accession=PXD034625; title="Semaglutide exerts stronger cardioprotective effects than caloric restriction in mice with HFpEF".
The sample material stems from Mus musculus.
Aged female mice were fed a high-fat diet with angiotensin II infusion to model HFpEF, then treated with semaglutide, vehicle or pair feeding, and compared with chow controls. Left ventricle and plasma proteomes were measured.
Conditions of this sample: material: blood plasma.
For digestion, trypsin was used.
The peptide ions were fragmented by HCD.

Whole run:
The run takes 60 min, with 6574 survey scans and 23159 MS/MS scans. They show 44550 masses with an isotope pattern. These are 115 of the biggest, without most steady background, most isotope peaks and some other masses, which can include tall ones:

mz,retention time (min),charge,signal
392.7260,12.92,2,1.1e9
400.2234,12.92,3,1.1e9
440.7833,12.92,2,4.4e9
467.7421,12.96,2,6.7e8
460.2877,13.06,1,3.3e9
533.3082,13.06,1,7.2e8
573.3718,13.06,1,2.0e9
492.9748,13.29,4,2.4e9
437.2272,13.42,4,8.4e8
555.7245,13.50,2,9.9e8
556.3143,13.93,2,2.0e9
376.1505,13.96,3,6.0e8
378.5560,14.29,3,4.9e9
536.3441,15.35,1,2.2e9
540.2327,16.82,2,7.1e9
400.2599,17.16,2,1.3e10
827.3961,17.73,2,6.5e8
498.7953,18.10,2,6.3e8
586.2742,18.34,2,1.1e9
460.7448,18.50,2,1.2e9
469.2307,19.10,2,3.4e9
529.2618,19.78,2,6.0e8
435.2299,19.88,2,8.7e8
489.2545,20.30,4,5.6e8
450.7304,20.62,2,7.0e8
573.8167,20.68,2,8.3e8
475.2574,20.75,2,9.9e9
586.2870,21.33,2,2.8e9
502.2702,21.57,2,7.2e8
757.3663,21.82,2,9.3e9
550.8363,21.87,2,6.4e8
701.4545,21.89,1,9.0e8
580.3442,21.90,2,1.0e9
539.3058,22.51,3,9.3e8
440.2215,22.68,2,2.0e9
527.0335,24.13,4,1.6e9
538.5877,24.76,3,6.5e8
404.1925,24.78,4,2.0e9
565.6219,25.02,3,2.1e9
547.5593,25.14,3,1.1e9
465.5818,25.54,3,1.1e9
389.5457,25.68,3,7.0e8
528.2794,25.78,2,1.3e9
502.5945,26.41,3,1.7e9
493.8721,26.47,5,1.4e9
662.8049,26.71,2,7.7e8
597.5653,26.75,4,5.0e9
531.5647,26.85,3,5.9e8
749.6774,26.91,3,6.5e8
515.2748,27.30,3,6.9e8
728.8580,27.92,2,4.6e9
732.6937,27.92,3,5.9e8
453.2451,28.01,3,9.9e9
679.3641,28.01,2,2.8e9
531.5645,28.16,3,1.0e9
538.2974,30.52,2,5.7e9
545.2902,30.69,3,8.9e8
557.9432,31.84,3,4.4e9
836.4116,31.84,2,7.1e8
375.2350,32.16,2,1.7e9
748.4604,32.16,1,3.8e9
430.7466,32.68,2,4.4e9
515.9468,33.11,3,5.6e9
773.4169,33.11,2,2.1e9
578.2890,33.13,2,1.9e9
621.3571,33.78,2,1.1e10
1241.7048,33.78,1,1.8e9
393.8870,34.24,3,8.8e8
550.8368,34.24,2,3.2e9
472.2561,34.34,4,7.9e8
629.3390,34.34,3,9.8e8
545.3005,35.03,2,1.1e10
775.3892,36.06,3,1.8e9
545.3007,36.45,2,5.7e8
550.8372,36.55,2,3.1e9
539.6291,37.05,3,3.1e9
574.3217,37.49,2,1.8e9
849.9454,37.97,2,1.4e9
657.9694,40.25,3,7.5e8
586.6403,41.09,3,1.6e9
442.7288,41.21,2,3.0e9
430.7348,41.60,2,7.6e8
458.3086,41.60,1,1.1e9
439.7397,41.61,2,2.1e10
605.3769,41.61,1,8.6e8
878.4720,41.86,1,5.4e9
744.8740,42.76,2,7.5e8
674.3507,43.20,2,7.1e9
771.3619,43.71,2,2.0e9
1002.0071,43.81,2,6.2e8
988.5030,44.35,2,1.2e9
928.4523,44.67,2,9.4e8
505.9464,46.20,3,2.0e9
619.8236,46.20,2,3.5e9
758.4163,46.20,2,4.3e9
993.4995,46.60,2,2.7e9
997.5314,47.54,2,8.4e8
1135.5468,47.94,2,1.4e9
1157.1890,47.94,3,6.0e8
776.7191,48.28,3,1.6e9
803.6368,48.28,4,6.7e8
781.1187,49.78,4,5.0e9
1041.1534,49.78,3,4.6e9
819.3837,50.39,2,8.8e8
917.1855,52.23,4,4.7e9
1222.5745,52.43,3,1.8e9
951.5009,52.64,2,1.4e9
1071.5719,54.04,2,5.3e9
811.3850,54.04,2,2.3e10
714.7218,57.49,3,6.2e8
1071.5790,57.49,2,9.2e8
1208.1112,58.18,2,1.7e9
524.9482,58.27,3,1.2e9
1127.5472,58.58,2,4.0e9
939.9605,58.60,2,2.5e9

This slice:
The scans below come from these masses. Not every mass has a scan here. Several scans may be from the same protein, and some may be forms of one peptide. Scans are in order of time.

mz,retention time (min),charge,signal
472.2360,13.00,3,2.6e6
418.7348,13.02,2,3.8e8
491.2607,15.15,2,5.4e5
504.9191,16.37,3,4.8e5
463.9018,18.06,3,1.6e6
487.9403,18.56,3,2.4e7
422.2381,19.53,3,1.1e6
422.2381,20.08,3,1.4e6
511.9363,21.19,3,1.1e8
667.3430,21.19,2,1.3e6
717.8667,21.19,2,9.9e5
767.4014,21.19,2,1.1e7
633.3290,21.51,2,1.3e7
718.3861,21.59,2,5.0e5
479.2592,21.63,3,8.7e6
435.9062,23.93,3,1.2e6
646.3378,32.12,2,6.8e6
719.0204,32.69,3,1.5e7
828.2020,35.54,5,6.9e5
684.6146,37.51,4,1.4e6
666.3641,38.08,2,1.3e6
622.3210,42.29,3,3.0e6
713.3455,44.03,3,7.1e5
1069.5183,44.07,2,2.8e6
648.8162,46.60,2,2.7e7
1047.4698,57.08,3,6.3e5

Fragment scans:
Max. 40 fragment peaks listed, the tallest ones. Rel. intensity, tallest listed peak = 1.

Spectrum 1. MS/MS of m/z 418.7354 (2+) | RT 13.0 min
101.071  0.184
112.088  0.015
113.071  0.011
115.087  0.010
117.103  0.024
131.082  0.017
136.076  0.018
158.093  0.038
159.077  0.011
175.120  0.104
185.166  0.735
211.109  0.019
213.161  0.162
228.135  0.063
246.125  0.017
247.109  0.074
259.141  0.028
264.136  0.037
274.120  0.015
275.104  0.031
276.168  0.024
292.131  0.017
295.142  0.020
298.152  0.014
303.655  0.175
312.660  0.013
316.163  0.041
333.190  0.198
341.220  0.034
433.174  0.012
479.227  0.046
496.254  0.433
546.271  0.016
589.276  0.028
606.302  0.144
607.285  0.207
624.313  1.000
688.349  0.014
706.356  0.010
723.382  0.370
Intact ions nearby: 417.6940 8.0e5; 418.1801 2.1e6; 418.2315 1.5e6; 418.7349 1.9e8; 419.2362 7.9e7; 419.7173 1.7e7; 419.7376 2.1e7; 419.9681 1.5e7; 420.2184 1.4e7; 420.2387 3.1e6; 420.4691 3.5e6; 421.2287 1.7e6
Annotated peaks: 175.120 is y1, 276.168 is y2, 333.190 is y3, 496.254 is y4, 624.313 is y5, 312.660 is y5++, 723.382 is y6, 213.161 is b2, 341.220 is b3, 158.093 is y1-NH3, 259.141 is y2-NH3, 316.163 is y3-NH3, 479.227 is y4-NH3, 606.302 is y5-H2O, 607.285 is y5-NH3, 303.655 is y5-H2O++, 706.356 is y6-NH3, 185.166 is a2, 131.082 is int(GT-CO), 159.077 is int(GT), 228.135 is int(VQ), 264.136 is int(QY-CO), 292.131 is int(QY), 101.071 is imm. Q, 112.088 is imm. R-NH3, 136.076 is imm. Y
Shortlist:
- IVQYGTR [secure, 99%]
Protein: Complement C5 (C5, P06684)

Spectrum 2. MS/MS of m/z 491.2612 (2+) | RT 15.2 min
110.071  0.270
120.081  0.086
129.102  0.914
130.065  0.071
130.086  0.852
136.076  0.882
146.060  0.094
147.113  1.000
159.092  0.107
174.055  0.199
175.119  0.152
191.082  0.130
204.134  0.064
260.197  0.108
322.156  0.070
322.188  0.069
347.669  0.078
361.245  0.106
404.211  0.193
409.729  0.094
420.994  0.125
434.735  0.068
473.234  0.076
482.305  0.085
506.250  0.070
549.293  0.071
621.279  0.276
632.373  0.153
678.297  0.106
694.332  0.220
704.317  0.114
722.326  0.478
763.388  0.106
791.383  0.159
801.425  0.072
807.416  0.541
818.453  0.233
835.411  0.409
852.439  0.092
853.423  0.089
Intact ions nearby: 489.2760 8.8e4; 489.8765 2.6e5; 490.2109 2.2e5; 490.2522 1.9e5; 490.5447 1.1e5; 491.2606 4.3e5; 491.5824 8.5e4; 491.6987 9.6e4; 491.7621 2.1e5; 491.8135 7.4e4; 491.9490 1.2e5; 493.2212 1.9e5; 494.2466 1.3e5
Annotated peaks: 147.113 is y1, 260.197 is y2, 361.245 is y3, 632.373 is y5, 818.453 is y6, 409.729 is y6++, 506.250 is b3, 621.279 is b4, 722.326 is b5, 835.411 is b6, 129.102 is y1-H2O, 130.086 is y1-NH3, 801.425 is y6-NH3, 704.317 is b5-H2O, 322.156 is a2, 694.332 is a5, 807.416 is a6, 136.076 is imm. Y, 159.092 is imm. W
Shortlist:
- YWRDTLK [secure, 99%]
Protein: Complement C5 (C5, P06684)

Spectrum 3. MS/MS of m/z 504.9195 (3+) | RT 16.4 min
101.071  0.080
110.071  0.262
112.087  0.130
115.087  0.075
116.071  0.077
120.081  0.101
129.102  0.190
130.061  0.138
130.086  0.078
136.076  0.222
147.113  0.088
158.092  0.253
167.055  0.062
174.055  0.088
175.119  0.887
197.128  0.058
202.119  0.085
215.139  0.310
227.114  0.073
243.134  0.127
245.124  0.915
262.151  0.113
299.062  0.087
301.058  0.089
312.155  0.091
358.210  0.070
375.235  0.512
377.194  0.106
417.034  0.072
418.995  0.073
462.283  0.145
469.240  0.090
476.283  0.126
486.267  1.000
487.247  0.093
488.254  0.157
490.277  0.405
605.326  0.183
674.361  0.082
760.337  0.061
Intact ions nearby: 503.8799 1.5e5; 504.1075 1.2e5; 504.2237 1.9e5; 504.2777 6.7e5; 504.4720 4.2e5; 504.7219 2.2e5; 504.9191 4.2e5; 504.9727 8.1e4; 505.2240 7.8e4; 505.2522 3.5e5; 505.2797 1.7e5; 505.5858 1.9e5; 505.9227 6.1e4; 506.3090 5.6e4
Annotated peaks: 175.119 is y1, 375.235 is y3, 476.283 is y4, 605.326 is y5, 377.194 is b3, 490.277 is b4, 674.361 is b6, 158.092 is y1-NH3, 358.210 is y3-NH3, 462.283 is a4, 112.087 is imm. R-NH3, 136.076 is imm. Y
Shortlist:
- RGYLPSSM[Oxidation]ETTVR [secure, 99%]
Protein: E-selectin (Sele, Q00690)

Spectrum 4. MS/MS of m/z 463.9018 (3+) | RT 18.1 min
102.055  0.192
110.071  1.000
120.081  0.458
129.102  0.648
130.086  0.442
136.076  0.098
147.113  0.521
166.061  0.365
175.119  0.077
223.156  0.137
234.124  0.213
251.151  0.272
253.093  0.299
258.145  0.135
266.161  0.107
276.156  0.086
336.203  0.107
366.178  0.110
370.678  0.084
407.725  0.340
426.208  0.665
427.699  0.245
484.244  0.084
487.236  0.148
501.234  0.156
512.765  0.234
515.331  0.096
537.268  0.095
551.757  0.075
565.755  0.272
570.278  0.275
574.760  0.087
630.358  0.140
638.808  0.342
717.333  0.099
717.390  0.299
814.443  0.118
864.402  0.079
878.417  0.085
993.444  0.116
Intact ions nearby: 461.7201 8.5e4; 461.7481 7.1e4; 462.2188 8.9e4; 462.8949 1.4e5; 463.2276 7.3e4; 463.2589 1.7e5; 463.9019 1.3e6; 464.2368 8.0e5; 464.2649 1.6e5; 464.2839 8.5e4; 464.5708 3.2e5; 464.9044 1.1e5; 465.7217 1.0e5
Annotated peaks: 147.113 is y1, 276.156 is y2, 537.268 is y4, 512.765 is y7++, 570.278 is y8++, 638.808 is y9++, 426.208 is y9+++, 251.151 is b2, 366.178 is b3, 484.244 is b7++, 129.102 is y1-H2O, 130.086 is y1-NH3, 258.145 is y2-H2O, 223.156 is a2, 253.093 is int(HD), 102.055 is imm. E, 110.071 is imm. H, 120.081 is imm. F
Shortlist:
- IHDIRW[Dioxidation]NFEK [probable, 85%]
- other [outside chance, 15%]
Protein: Glutathione peroxidase 3 (Gpx3, P46412)

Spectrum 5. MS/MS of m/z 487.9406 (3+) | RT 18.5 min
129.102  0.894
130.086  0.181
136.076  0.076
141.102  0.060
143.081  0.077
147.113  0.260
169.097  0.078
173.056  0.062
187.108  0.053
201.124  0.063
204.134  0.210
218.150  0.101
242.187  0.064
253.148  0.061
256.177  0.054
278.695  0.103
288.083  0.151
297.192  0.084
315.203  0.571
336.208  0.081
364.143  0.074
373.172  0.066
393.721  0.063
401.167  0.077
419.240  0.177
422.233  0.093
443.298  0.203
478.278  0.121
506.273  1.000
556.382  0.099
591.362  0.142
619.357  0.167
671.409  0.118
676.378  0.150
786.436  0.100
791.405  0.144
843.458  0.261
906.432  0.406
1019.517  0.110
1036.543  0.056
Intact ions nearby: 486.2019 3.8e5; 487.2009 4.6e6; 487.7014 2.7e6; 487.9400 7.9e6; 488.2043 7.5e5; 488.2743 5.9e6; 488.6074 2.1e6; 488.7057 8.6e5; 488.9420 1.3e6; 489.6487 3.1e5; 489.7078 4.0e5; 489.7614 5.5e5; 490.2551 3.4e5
Annotated peaks: 147.113 is y1, 218.150 is y2, 315.203 is y3, 443.298 is y4, 556.382 is y5, 278.695 is y5++, 671.409 is y6, 336.208 is y6++, 786.436 is y7, 393.721 is y7++, 843.458 is y8, 422.233 is y8++, 256.177 is b2, 419.240 is b3, 506.273 is b4, 619.357 is b5, 676.378 is b6, 791.405 is b7, 906.432 is b8, 1019.517 is b9, 129.102 is y1-H2O, 130.086 is y1-NH3, 201.124 is y2-NH3, 297.192 is y3-H2O, 478.278 is a4, 591.362 is a5, 141.102 is int(PA-CO), 169.097 is int(PA), 173.056 is int(GD), 242.187 is int(LK), 288.083 is int(GDD), 373.172 is int(SLGD), 401.167 is int(LGDD), 136.076 is imm. Y
Shortlist:
- RVYSLGDDLKPAK [secure, 99%]
Protein: Complement C5 (C5, P06684)

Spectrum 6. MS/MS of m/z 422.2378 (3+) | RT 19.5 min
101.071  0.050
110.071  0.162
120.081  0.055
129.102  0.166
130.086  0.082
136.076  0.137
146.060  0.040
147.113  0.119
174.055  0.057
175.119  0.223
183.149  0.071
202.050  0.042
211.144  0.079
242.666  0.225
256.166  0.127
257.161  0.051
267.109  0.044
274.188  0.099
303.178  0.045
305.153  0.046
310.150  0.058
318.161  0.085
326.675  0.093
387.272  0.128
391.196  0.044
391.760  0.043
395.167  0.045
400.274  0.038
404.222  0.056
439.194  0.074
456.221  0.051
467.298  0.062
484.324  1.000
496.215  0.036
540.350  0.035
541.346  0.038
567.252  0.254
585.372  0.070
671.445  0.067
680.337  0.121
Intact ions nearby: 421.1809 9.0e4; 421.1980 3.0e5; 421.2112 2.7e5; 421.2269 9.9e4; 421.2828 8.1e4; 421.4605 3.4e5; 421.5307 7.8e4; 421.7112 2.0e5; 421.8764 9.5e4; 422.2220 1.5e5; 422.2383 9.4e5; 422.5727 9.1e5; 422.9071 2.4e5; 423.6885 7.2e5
Annotated peaks: none
Shortlist: unidentified

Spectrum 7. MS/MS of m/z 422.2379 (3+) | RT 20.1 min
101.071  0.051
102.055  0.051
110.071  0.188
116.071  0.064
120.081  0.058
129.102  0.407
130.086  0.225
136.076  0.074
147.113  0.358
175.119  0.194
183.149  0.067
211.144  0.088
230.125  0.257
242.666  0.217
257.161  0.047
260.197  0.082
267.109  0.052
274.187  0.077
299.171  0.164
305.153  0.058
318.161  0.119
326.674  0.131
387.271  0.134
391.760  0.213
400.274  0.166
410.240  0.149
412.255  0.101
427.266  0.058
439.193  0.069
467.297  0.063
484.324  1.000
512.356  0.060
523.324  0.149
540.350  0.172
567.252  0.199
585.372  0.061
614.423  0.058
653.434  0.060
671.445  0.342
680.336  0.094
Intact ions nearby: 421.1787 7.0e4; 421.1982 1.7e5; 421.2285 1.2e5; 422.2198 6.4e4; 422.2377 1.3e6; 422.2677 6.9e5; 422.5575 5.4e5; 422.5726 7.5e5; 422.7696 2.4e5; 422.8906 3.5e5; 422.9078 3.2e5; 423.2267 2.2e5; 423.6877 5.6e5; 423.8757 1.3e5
Annotated peaks: none
Shortlist: unidentified

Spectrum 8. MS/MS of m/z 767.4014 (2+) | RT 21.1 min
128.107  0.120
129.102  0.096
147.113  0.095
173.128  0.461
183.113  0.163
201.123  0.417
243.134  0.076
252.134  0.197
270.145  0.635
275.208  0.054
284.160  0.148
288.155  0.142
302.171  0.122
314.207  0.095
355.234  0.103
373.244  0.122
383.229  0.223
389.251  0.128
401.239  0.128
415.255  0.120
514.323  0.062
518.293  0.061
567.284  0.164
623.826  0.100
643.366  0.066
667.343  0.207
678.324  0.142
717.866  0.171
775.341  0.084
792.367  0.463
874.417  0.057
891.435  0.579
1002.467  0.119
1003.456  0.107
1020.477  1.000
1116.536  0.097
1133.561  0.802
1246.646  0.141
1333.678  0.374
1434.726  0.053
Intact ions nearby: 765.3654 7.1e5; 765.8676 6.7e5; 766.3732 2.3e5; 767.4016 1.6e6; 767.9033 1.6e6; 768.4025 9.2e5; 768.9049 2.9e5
Annotated peaks: 147.113 is y1, 275.208 is y2, 389.251 is y3, 518.293 is y4, 678.324 is y5, 792.367 is y6, 891.435 is y7, 1020.477 is y8, 1133.561 is y9, 567.284 is y9++, 1246.646 is y10, 623.826 is y10++, 1333.678 is y11, 667.343 is y11++, 1434.726 is y12, 717.866 is y12++, 201.123 is b2, 288.155 is b3, 401.239 is b4, 514.323 is b5, 643.366 is b6, 129.102 is y1-H2O, 775.341 is y6-NH3, 1002.467 is y8-H2O, 1003.456 is y8-NH3, 1116.536 is y9-NH3, 183.113 is b2-H2O, 270.145 is b3-H2O, 383.229 is b4-H2O, 173.128 is a2, 373.244 is a4, 243.134 is int(LE), 284.160 is int(TSL-H2O), 302.171 is int(TSL), 314.207 is int(SLL), 415.255 is int(TSLL)
Shortlist:
- VTSLLEVNC[Carbamidomethyl]ENKK [secure, 99%]
Protein: Platelet glycoprotein Ib alpha chain (Gp1ba, O35930)

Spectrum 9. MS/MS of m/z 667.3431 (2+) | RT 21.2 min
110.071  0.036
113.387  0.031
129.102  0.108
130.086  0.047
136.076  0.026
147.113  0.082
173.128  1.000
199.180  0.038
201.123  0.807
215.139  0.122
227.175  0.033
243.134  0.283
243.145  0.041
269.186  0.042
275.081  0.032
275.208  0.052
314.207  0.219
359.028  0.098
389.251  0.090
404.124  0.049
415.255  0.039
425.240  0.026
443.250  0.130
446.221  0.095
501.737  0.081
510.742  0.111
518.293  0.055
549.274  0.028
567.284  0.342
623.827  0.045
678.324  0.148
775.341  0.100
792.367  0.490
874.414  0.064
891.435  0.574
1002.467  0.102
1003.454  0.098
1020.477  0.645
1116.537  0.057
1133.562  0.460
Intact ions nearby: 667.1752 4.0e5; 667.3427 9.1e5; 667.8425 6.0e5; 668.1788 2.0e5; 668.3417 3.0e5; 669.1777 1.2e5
Relative to scan 8, the neutral mass is about 200.12 Da lighter. The two peak together, so the shorter may have broken off the longer in the ion source. The peaks in common include scan 8's y4, y5, y6, y7, y8, y9, y9++ and y10++. Shifted by that mass: that scan's b4 to 201.123 (b2 here), b5 to 314.207 (b3 here), b6 to 443.250 (b4 here).
Annotated peaks: 147.113 is y1, 275.208 is y2, 389.251 is y3, 518.293 is y4, 678.324 is y5, 792.367 is y6, 891.435 is y7, 446.221 is y7++, 1020.477 is y8, 510.742 is y8++, 1133.562 is y9, 567.284 is y9++, 623.827 is y10++, 201.123 is b2, 314.207 is b3, 443.250 is b4, 129.102 is y1-H2O, 130.086 is y1-NH3, 775.341 is y6-NH3, 874.414 is y7-NH3, 1002.467 is y8-H2O, 1003.454 is y8-NH3, 501.737 is y8-H2O++, 1116.537 is y9-NH3, 425.240 is b4-H2O, 173.128 is a2, 415.255 is a4, 199.180 is int(LL-CO), 215.139 is int(LE-CO), 227.175 is int(LL), 243.134 is int(LE), 243.145 is int(NK), 275.081 is int(NC[Carbamidomethyl]), 404.124 is int(NC[Carbamidomethyl]E)
Shortlist:
- SLLEVNC[Carbamidomethyl]ENKK [secure, 99%]
Protein: Platelet glycoprotein Ib alpha chain (Gp1ba, O35930)

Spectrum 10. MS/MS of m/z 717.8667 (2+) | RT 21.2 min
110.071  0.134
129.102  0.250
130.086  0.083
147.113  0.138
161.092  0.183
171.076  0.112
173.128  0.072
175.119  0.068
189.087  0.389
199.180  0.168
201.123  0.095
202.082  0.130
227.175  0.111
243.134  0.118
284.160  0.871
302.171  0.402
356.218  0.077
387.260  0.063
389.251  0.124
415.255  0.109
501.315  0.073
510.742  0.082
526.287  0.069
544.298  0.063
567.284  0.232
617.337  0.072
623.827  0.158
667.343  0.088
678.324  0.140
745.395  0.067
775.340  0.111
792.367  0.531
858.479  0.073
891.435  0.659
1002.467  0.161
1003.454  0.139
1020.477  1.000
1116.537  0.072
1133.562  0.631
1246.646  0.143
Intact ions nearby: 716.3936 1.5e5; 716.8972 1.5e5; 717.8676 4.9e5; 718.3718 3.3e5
Compared with scan 8, this peptide measures about 99.07 Da lighter. The two peak together, so the shorter may have broken off the longer in the ion source. The peaks in common include that scan's y6, y7, y8, y9, y9++, y10, y10++ and y11++. Shifted by that mass: that scan's b3 to 189.087 (b2 here), b4 to 302.171 (b3 here), b5 to 415.255 (b4 here), b6 to 544.298 (b5 here).
Annotated peaks: 147.113 is y1, 389.251 is y3, 678.324 is y5, 792.367 is y6, 891.435 is y7, 1020.477 is y8, 510.742 is y8++, 1133.562 is y9, 567.284 is y9++, 1246.646 is y10, 623.827 is y10++, 667.343 is y11++, 189.087 is b2, 302.171 is b3, 415.255 is b4, 544.298 is b5, 129.102 is y1-H2O, 130.086 is y1-NH3, 775.340 is y6-NH3, 1002.467 is y8-H2O, 1003.454 is y8-NH3, 1116.537 is y9-NH3, 171.076 is b2-H2O, 284.160 is b3-H2O, 526.287 is b5-H2O, 161.092 is a2, 387.260 is a4, 173.128 is int(SL-CO), 199.180 is int(LL-CO), 201.123 is int(SL), 227.175 is int(LL), 243.134 is int(LE), 356.218 is int(LLE)
Shortlist:
- TSLLEVNC[Carbamidomethyl]ENKK [secure, 99%]
Protein: Platelet glycoprotein Ib alpha chain (Gp1ba, O35930)

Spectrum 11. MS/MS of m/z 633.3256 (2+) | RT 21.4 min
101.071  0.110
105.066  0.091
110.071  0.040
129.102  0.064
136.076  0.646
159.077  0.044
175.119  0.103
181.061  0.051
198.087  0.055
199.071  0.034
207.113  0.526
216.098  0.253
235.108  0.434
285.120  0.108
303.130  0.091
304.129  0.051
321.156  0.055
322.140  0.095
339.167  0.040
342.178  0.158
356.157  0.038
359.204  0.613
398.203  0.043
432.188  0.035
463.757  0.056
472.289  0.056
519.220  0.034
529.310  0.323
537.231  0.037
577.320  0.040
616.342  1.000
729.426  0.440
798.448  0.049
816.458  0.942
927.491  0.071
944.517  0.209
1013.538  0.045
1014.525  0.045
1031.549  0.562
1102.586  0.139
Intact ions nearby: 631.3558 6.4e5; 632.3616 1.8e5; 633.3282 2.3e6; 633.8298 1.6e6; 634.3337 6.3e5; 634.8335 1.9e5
Annotated peaks: 175.119 is y1, 359.204 is y3, 472.289 is y4, 529.310 is y5, 616.342 is y6, 729.426 is y7, 816.458 is y8, 944.517 is y9, 1031.549 is y10, 1102.586 is y11, 235.108 is b2, 322.140 is b3, 537.231 is b5, 342.178 is y3-NH3, 798.448 is y8-H2O, 927.491 is y9-NH3, 463.757 is y9-H2O++, 1013.538 is y10-H2O, 1014.525 is y10-NH3, 304.129 is b3-H2O, 432.188 is b4-H2O, 519.220 is b5-H2O, 207.113 is a2, 159.077 is int(AS), 198.087 is int(SQ-H2O), 216.098 is int(SQ), 285.120 is int(SQS-H2O), 303.130 is int(SQS), 101.071 is imm. Q, 136.076 is imm. Y
Shortlist:
- YASQSISGIPSR [secure, 99%]
Protein: B2 12-1 anti-human butyrylcholinesterase (BChE) light chain variable region (A0A0M4KPD8)

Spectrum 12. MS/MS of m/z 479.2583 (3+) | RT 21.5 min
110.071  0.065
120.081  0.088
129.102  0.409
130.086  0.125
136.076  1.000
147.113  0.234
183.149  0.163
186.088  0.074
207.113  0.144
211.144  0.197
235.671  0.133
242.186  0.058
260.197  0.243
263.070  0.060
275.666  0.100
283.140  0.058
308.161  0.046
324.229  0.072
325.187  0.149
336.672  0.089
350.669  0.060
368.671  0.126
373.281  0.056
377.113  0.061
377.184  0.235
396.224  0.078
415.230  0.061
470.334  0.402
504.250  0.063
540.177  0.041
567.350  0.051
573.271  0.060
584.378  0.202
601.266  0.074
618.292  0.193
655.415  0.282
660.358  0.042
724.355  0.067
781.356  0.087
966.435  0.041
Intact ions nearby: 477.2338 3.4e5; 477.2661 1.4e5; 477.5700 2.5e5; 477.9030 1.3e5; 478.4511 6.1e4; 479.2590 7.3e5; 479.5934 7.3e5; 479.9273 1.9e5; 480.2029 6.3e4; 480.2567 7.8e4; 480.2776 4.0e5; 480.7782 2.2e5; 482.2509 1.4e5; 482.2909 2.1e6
Annotated peaks: 147.113 is y1, 260.197 is y2, 373.281 is y3, 470.334 is y4, 235.671 is y4++, 584.378 is y5, 655.415 is y6, 242.186 is b2, 504.250 is b4, 618.292 is b5, 781.356 is b6, 966.435 is b8, 129.102 is y1-H2O, 130.086 is y1-NH3, 567.350 is y5-NH3, 601.266 is b5-NH3, 183.149 is int(PI-CO), 186.088 is int(AN), 211.144 is int(PI), 263.070 is int(DM[Oxidation]), 283.140 is int(ANP), 324.229 is int(PII), 325.187 is int(NPI), 377.113 is int(DM[Oxidation]N), 396.224 is int(ANPI), 540.177 is int(DM[Oxidation]NY), 136.076 is imm. Y
Shortlist:
- LKDM[Oxidation]NYANPIIK [secure, 99%]
Protein: Complement C5 (C5, P06684)

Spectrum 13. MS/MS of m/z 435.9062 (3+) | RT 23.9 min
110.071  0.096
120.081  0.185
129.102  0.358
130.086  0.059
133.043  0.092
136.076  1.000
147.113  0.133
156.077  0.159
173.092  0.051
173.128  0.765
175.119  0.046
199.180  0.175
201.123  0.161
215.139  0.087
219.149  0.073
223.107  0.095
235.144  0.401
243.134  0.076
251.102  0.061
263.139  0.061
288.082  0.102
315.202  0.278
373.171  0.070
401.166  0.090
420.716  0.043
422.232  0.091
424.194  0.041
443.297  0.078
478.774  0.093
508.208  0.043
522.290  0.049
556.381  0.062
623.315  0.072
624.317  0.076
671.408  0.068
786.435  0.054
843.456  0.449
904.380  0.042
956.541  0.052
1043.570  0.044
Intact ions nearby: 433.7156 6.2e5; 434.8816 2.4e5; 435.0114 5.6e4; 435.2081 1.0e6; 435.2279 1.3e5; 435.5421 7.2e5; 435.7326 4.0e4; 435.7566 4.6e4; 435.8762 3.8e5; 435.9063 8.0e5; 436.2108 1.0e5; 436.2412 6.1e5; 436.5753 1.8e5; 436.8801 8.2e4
Relative to scan 5, this peptide measures about 156.10 Da lighter. Recurring here: scan 5's y1, y3, y4, y5, y6, y7, y8 and y8++. Shifted by that mass: that scan's b3 to 263.139 (b2 here).
Annotated peaks: 147.113 is y1, 315.202 is y3, 443.297 is y4, 556.381 is y5, 671.408 is y6, 786.435 is y7, 843.456 is y8, 422.232 is y8++, 956.541 is y9, 478.774 is y9++, 1043.570 is y10, 522.290 is y10++, 263.139 is b2, 129.102 is y1-H2O, 130.086 is y1-NH3, 201.123 is y2-NH3, 235.144 is a2, 223.107 is int(YS-CO), 251.102 is int(YS), 288.082 is int(GDD), 373.171 is int(SLGD), 401.166 is int(LGDD), 136.076 is imm. Y
Shortlist:
- VYSLGDDLKPAK [secure, 99%]
Protein: Complement C5 (C5, P06684)

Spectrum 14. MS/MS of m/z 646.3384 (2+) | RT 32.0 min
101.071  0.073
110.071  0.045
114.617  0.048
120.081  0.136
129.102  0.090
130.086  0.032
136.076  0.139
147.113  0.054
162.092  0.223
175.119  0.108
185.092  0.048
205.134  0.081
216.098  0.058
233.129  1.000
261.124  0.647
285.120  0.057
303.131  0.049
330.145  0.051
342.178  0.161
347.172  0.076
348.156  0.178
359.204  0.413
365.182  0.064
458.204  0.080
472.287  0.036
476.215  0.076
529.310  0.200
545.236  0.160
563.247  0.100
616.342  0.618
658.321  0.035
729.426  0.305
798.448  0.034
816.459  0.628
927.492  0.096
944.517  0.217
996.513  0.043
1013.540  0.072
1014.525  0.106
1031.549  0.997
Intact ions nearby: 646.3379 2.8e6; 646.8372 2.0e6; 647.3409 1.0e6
Relative to scan 11, the neutral mass is about 26.03 Da heavier. Recurring here: scan 11's y3, y4, y5, y6, y7, y8, y9 and y10. Shifted by that mass: that scan's b3 to 348.156, b5 to 563.247.
Annotated peaks: 175.119 is y1, 359.204 is y3, 472.287 is y4, 529.310 is y5, 616.342 is y6, 729.426 is y7, 816.459 is y8, 944.517 is y9, 1031.549 is y10, 261.124 is b2, 348.156 is b3, 476.215 is b4, 563.247 is b5, 342.178 is y3-NH3, 798.448 is y8-H2O, 927.492 is y9-NH3, 1013.540 is y10-H2O, 1014.525 is y10-NH3, 330.145 is b3-H2O, 458.204 is b4-H2O, 545.236 is b5-H2O, 658.321 is b6-H2O, 162.092 is a1, 233.129 is a2, 185.092 is int(PS), 216.098 is int(SQ), 285.120 is int(SQS-H2O), 303.131 is int(SQS), 101.071 is imm. Q, 136.076 is imm. Y
Shortlist:
- [Delta:H(2)C(2)]-YASQSISGIPSR [favoured, 80%]
- other [outside chance, 20%]
Protein: B2 12-1 anti-human butyrylcholinesterase (BChE) light chain variable region (A0A0M4KPD8), if the peptide is right

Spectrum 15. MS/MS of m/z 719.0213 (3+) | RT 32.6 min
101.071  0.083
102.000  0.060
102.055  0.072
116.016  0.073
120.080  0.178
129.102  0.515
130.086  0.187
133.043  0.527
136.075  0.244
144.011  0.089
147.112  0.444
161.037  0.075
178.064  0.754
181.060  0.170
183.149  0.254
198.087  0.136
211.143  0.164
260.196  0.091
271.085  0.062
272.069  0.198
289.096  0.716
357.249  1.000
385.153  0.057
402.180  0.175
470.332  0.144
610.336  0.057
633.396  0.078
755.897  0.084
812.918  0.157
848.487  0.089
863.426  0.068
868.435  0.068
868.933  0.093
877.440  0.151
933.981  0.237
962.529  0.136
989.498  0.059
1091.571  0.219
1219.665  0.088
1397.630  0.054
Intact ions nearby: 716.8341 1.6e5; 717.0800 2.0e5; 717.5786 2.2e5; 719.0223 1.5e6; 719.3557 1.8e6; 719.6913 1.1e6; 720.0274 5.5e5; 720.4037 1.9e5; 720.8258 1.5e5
Annotated peaks: 147.112 is y1, 260.196 is y2, 357.249 is y3, 470.332 is y4, 633.396 is y5, 848.487 is y7, 962.529 is y8, 1091.571 is y9, 1219.665 is y10, 610.336 is y10++, 755.897 is y13++, 812.918 is y14++, 877.440 is y15++, 933.981 is y16++, 289.096 is b2, 402.180 is b3, 129.102 is y1-H2O, 130.086 is y1-NH3, 868.435 is y15-H2O++, 868.933 is y15-NH3++, 989.498 is y17-NH3++, 271.085 is b2-H2O, 272.069 is b2-NH3, 385.153 is b3-NH3, 133.043 is a1, 183.149 is int(LP-CO), 211.143 is int(LP), 101.071 is imm. Q, 102.055 is imm. E, 120.080 is imm. F, 136.075 is imm. Y
Shortlist:
- C[Carbamidomethyl]QLENGSFKENSQYLPIK [secure, 99%]
Protein: Complement C5 (C5, P06684)

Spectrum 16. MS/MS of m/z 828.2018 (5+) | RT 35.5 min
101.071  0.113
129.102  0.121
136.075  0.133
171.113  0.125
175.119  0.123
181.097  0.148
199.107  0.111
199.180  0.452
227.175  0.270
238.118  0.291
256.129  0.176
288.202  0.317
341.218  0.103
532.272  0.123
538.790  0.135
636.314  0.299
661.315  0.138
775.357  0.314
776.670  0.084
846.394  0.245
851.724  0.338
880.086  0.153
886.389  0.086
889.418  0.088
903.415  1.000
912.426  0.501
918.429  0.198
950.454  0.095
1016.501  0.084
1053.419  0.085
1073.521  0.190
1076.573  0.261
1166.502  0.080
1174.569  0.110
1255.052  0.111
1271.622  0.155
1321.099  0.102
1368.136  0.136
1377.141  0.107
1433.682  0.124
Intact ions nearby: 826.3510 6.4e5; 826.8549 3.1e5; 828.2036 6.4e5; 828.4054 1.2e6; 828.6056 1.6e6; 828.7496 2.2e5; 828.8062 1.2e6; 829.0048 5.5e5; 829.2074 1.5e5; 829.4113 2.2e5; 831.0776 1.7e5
Annotated peaks: 175.119 is y1, 288.202 is y2, 532.272 is y4, 661.315 is y5, 775.357 is y6, 846.394 is y7, 903.415 is y8, 1016.501 is y9, 1073.521 is y10, 1174.569 is y11, 1271.622 is y12, 636.314 is y12++, 227.175 is b2, 851.724 is b24+++, 889.418 is b25+++, 1377.141 is b26++, 918.429 is b26+++, 1433.682 is b27++, 886.389 is y8-NH3, 1368.136 is b26-H2O++, 199.180 is a2, 171.113 is int(AV), 181.097 is int(PT-H2O), 199.107 is int(PT), 238.118 is int(PTG-H2O), 256.129 is int(PTG), 136.075 is imm. Y
Shortlist:
- IIAC[Carbamidomethyl]ASYKPSKEESTSGSSHAVM[Oxidation]DISLPTGIGANEEDLR [probable, 90%]
Protein: Complement C5 (C5, P06684)

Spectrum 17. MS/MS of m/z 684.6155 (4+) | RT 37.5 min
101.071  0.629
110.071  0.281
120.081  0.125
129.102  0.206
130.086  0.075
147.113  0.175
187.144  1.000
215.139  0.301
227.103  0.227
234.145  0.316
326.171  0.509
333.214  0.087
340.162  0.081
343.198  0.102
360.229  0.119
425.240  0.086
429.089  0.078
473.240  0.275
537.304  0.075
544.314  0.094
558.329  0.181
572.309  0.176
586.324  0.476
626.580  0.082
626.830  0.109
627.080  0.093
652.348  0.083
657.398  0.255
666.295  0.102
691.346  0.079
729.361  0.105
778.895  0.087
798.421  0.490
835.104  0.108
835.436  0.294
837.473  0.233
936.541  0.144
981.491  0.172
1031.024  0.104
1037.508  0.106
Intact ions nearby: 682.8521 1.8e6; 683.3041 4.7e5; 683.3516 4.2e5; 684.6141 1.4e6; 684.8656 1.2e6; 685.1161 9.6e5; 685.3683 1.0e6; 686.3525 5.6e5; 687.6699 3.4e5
Annotated peaks: 147.113 is y1, 234.145 is y2, 333.214 is y3, 837.473 is y7, 936.541 is y8, 537.304 is y9++, 652.348 is y17+++, 798.421 is y21+++, 215.139 is b2, 343.198 is b3, 129.102 is y1-H2O, 130.086 is y1-NH3, 572.309 is y10-NH3++, 326.171 is b3-NH3, 187.144 is a2, 340.162 is int(QPN), 101.071 is imm. Q, 110.071 is imm. H
Shortlist:
- TLQPNQVPREESPVSHVYLEVVSK [probable, 90%]
Protein: Complement C5 (C5, P06684)

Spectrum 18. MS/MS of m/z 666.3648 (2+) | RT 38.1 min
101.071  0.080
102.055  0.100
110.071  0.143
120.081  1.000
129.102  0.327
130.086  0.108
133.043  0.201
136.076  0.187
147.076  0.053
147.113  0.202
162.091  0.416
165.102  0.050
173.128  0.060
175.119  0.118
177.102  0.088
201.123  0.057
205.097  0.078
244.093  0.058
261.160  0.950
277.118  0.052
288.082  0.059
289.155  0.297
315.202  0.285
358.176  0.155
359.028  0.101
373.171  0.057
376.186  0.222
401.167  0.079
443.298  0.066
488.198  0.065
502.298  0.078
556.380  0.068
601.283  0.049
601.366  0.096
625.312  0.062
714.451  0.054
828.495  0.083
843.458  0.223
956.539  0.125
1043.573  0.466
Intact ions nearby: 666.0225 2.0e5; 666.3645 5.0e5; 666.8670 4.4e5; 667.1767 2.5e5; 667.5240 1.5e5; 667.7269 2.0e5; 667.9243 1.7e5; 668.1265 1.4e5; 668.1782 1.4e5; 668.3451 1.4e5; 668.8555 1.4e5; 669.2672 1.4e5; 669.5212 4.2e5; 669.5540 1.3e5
Relative to scan 13, the neutral mass is about 26.02 Da heavier. The peaks in common include that scan's y1, y3, y4, y5, y8, y9 and y10. Shifted by that mass: scan 13's b2 to 289.155.
Annotated peaks: 147.113 is y1, 315.202 is y3, 443.298 is y4, 556.380 is y5, 843.458 is y8, 956.539 is y9, 1043.573 is y10, 289.155 is b2, 376.186 is b3, 129.102 is y1-H2O, 130.086 is y1-NH3, 201.123 is y2-NH3, 358.176 is b3-H2O, 261.160 is a2, 288.082 is int(GDD), 373.171 is int(SLGD), 401.167 is int(LGDD), 136.076 is imm. Y
Shortlist:
- [Delta:H(2)C(2)]-VYSLGDDLKPAK [favoured, 75%]
- other [outside chance, 25%]
Protein: Complement C5 (C5, P06684), if the peptide is right

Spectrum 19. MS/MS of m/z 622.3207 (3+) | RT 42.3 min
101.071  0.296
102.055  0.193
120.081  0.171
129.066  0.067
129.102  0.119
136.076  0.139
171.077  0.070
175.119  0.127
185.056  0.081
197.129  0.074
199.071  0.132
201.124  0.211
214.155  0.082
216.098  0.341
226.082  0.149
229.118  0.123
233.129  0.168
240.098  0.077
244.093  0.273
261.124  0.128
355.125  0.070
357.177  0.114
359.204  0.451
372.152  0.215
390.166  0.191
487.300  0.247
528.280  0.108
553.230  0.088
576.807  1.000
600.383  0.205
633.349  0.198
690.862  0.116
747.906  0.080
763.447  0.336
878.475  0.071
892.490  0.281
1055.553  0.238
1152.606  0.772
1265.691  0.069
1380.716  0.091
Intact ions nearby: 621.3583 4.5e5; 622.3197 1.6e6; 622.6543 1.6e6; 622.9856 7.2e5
Annotated peaks: 175.119 is y1, 359.204 is y3, 487.300 is y4, 600.383 is y5, 763.447 is y6, 892.490 is y7, 1055.553 is y8, 528.280 is y8++, 1152.606 is y9, 576.807 is y9++, 1265.691 is y10, 633.349 is y10++, 1380.716 is y11, 690.862 is y11++, 244.093 is b2, 372.152 is b3, 226.082 is b2-H2O, 355.125 is b3-NH3, 216.098 is a2, 201.124 is int(LD-CO), 229.118 is int(LD), 233.129 is int(PY-CO), 261.124 is int(PY), 357.177 is int(QLD), 390.166 is int(PYE), 553.230 is int(PYEY), 101.071 is imm. Q, 102.055 is imm. E, 136.076 is imm. Y
Shortlist:
- NEQLDLPYEYLKPSR [secure, 99%]
Protein: Polyunsaturated fatty acid lipoxygenase ALOX12 (Alox12, P39655)

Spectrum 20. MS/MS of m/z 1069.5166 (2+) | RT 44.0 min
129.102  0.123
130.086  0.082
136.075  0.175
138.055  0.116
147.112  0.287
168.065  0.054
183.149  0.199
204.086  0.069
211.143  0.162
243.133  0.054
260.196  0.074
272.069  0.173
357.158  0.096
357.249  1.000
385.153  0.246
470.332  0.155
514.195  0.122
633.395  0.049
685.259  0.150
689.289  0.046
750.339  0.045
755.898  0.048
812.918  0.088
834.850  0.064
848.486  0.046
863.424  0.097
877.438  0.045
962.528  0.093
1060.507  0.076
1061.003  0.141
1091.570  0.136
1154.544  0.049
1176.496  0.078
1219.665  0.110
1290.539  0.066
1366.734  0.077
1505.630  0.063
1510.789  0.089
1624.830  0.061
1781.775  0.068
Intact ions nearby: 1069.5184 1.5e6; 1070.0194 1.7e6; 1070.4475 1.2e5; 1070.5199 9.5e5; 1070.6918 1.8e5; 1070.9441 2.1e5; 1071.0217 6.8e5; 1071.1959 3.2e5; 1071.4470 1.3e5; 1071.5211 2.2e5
Compared with scan 15, the neutral mass is about 17.02 Da lighter. Recurring here: scan 15's y5, y7, y8, y9, y10, y13++, y14++ and y15++. Shifted by that mass: scan 15's b2 to 272.069, b3 to 385.153.
Annotated peaks: 147.112 is y1, 260.196 is y2, 357.249 is y3, 470.332 is y4, 633.395 is y5, 848.486 is y7, 962.528 is y8, 1091.570 is y9, 1219.665 is y10, 1366.734 is y11, 1510.789 is y13, 755.898 is y13++, 1624.830 is y14, 812.918 is y14++, 877.438 is y15++, 272.069 is b2, 385.153 is b3, 514.195 is b4, 685.259 is b6, 1176.496 is b10, 1290.539 is b11, 689.289 is b12++, 1505.630 is b13, 834.850 is b14++, 1781.775 is b15, 129.102 is y1-H2O, 130.086 is y1-NH3, 357.158 is a3, 1060.507 is precursor-H2O++, 1061.003 is precursor-NH3++, 183.149 is int(LP-CO), 211.143 is int(LP), 243.133 is int(LE), 136.075 is imm. Y
Shortlist:
- C[Carbamidomethyl]Q[Ammonia-loss]LENGSFKENSQYLPIK [favoured, 75%]
- other [outside chance, 25%]
Protein: Complement C5 (C5, P06684), if the peptide is right

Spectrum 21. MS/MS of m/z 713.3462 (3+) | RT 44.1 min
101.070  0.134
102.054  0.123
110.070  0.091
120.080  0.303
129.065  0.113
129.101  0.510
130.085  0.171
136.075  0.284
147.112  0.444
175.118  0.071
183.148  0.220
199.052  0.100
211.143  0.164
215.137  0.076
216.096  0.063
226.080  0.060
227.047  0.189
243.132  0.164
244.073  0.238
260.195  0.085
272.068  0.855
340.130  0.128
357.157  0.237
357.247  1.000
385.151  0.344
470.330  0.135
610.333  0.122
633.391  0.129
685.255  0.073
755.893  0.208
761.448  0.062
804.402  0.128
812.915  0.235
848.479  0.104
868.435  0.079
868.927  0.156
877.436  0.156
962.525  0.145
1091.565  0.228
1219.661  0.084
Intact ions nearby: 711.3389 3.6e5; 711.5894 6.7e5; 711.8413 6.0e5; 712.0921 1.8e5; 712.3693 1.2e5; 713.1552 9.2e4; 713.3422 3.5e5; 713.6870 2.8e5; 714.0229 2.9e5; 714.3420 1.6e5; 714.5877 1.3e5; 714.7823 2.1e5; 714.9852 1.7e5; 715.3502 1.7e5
Relative to scan 15, this peptide measures about 17.03 Da lighter. Recurring here: scan 15's y7, y8, y9, y10, y10++, y13++, y14++ and y15++. Shifted by that mass: that scan's b2 to 272.068, b3 to 385.151.
Annotated peaks: 147.112 is y1, 260.195 is y2, 357.247 is y3, 470.330 is y4, 633.391 is y5, 761.448 is y6, 848.479 is y7, 962.525 is y8, 1091.565 is y9, 1219.661 is y10, 610.333 is y10++, 755.893 is y13++, 812.915 is y14++, 877.436 is y15++, 272.068 is b2, 385.151 is b3, 685.255 is b6, 129.101 is y1-H2O, 130.085 is y1-NH3, 804.402 is y14-NH3++, 868.435 is y15-H2O++, 868.927 is y15-NH3++, 244.073 is a2, 357.157 is a3, 183.148 is int(LP-CO), 211.143 is int(LP), 215.137 is int(LE-CO), 216.096 is int(SQ), 243.132 is int(LE), 101.070 is imm. Q, 102.054 is imm. E, 120.080 is imm. F, 136.075 is imm. Y
Shortlist:
- C[Carbamidomethyl]Q[Ammonia-loss]LENGSFKENSQYLPIK [favoured, 75%]
- other [outside chance, 25%]
Protein: Complement C5 (C5, P06684), if the peptide is right

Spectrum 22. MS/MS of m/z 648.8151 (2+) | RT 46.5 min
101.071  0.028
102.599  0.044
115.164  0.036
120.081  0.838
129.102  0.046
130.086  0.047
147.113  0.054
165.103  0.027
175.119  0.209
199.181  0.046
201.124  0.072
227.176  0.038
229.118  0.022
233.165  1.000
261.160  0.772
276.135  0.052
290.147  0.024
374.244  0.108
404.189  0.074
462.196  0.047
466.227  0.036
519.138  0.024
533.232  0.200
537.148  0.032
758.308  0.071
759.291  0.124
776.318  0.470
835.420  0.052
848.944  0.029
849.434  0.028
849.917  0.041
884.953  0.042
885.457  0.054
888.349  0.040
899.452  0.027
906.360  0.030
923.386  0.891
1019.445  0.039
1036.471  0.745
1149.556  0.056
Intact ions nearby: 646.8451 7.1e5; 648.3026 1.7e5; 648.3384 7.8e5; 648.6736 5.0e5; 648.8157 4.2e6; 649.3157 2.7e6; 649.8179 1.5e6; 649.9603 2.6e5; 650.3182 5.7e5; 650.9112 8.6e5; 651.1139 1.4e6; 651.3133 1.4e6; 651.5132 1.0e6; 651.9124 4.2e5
Annotated peaks: 175.119 is y1, 290.147 is y2, 404.189 is y3, 533.232 is y4, 776.318 is y6, 923.386 is y7, 462.196 is y7++, 1036.471 is y8, 1149.556 is y9, 261.160 is b2, 374.244 is b3, 758.308 is y6-H2O, 759.291 is y6-NH3, 906.360 is y7-NH3, 1019.445 is y8-NH3, 233.165 is a2, 199.181 is int(LL-CO), 227.176 is int(LL), 276.135 is int(FQ), 101.071 is imm. Q, 120.081 is imm. F
Shortlist:
- FLLFQDENDR [secure, 99%]
Protein: Hepatic triacylglycerol lipase (Lipc, P27656)

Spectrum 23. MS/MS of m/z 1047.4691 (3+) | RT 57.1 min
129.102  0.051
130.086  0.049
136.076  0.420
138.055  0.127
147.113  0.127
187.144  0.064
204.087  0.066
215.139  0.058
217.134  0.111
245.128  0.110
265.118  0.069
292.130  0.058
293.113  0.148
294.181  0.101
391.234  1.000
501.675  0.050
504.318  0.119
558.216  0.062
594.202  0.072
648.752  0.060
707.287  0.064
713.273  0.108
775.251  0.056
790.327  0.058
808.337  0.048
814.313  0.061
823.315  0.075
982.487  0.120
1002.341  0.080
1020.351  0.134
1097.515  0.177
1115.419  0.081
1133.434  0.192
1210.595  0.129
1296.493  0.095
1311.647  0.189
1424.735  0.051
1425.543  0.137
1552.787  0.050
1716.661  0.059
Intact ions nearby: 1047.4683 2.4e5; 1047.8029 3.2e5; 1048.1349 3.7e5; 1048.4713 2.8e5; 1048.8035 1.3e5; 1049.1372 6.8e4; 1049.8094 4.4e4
Annotated peaks: 147.113 is y1, 294.181 is y2, 391.234 is y3, 504.318 is y4, 982.487 is y8, 1097.515 is y9, 1210.595 is y10, 1311.647 is y11, 1424.735 is y12, 1552.787 is y14, 775.251 is b7, 1020.351 is b10, 1133.434 is b11, 1296.493 is b12, 648.752 is b12++, 1425.543 is b13, 713.273 is b13++, 823.315 is b15++, 1716.661 is b16, 129.102 is y1-H2O, 130.086 is y1-NH3, 1002.341 is b10-H2O, 501.675 is b10-H2O++, 1115.419 is b11-H2O, 558.216 is b11-H2O++, 814.313 is b15-H2O++, 187.144 is int(TI-CO), 215.139 is int(TI), 217.134 is int(PF-CO), 245.128 is int(PF), 265.118 is int(YE-CO), 292.130 is int(YGA), 293.113 is int(YE), 136.076 is imm. Y
Shortlist:
- TDC[Carbamidomethyl]HGGM[Oxidation]SGTIYEYGALTIDGEEYIPFK [secure, 99%]
Protein: Glutathione peroxidase 3 (Gpx3, P46412)

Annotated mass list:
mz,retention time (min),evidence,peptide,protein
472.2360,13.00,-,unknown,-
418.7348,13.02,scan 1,IVQYGTR,C5
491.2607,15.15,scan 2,YWRDTLK,C5
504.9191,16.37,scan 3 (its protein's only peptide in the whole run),RGYLPSSM[Oxidation]ETTVR,Sele (rests on one peptide)
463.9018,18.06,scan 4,IHDIRW[Dioxidation]NFEK,Gpx3
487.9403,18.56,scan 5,RVYSLGDDLKPAK,C5
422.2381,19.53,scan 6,unknown,-
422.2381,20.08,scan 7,unknown,-
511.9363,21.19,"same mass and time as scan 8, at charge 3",VTSLLEVNC[Carbamidomethyl]ENKK,Gp1ba
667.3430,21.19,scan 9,SLLEVNC[Carbamidomethyl]ENKK,Gp1ba
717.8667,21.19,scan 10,TSLLEVNC[Carbamidomethyl]ENKK,Gp1ba
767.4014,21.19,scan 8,VTSLLEVNC[Carbamidomethyl]ENKK,Gp1ba
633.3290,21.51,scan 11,YASQSISGIPSR,B2 12-1 anti-human butyrylcholinesterase (BChE) light chain variable region (A0A0M4KPD8)
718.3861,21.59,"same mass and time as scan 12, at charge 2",LKDM[Oxidation]NYANPIIK,C5
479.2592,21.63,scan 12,LKDM[Oxidation]NYANPIIK,C5
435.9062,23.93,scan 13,VYSLGDDLKPAK,C5
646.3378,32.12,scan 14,[Delta:H(2)C(2)]-YASQSISGIPSR (uncertain),"B2 12-1 anti-human butyrylcholinesterase (BChE) light chain variable region (A0A0M4KPD8), if the peptide is right"
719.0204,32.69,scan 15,C[Carbamidomethyl]QLENGSFKENSQYLPIK,C5
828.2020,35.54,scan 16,IIAC[Carbamidomethyl]ASYKPSKEESTSGSSHAVM[Oxidation]DISLPTGIGANEEDLR,C5
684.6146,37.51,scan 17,TLQPNQVPREESPVSHVYLEVVSK,C5
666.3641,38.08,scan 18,[Delta:H(2)C(2)]-VYSLGDDLKPAK (uncertain),"C5, if the peptide is right"
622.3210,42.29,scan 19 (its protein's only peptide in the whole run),NEQLDLPYEYLKPSR,Alox12 (rests on one peptide)
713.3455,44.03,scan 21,C[Carbamidomethyl]Q[Ammonia-loss]LENGSFKENSQYLPIK (uncertain),"C5, if the peptide is right"
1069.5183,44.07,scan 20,C[Carbamidomethyl]Q[Ammonia-loss]LENGSFKENSQYLPIK (uncertain),"C5, if the peptide is right"
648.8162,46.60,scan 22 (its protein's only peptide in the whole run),FLLFQDENDR,Lipc (rests on one peptide)
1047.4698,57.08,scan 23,TDC[Carbamidomethyl]HGGM[Oxidation]SGTIYEYGALTIDGEEYIPFK,Gpx3

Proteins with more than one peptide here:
- Scans 1, 2, 5, 12, 13, 15, 16 and 17: 8 peptides of Complement C5 (C5, P06684). These scans cover residues 86-109, 144-156, 509-515, 1115-1132, 1231-1237, 1265-1276 and 1406-1444 of its 1680 residues. Scans 18, 20 and 21 may belong here too.
- Scans 4 and 23: 2 peptides of Glutathione peroxidase 3 (Gpx3, P46412). These scans cover residues 30-57 and 176-185 of its 226 residues.
- Scans 8, 9 and 10: 3 peptides of Platelet glycoprotein Ib alpha chain (Gp1ba, O35930). These scans cover residues 25-37 of its 734 residues.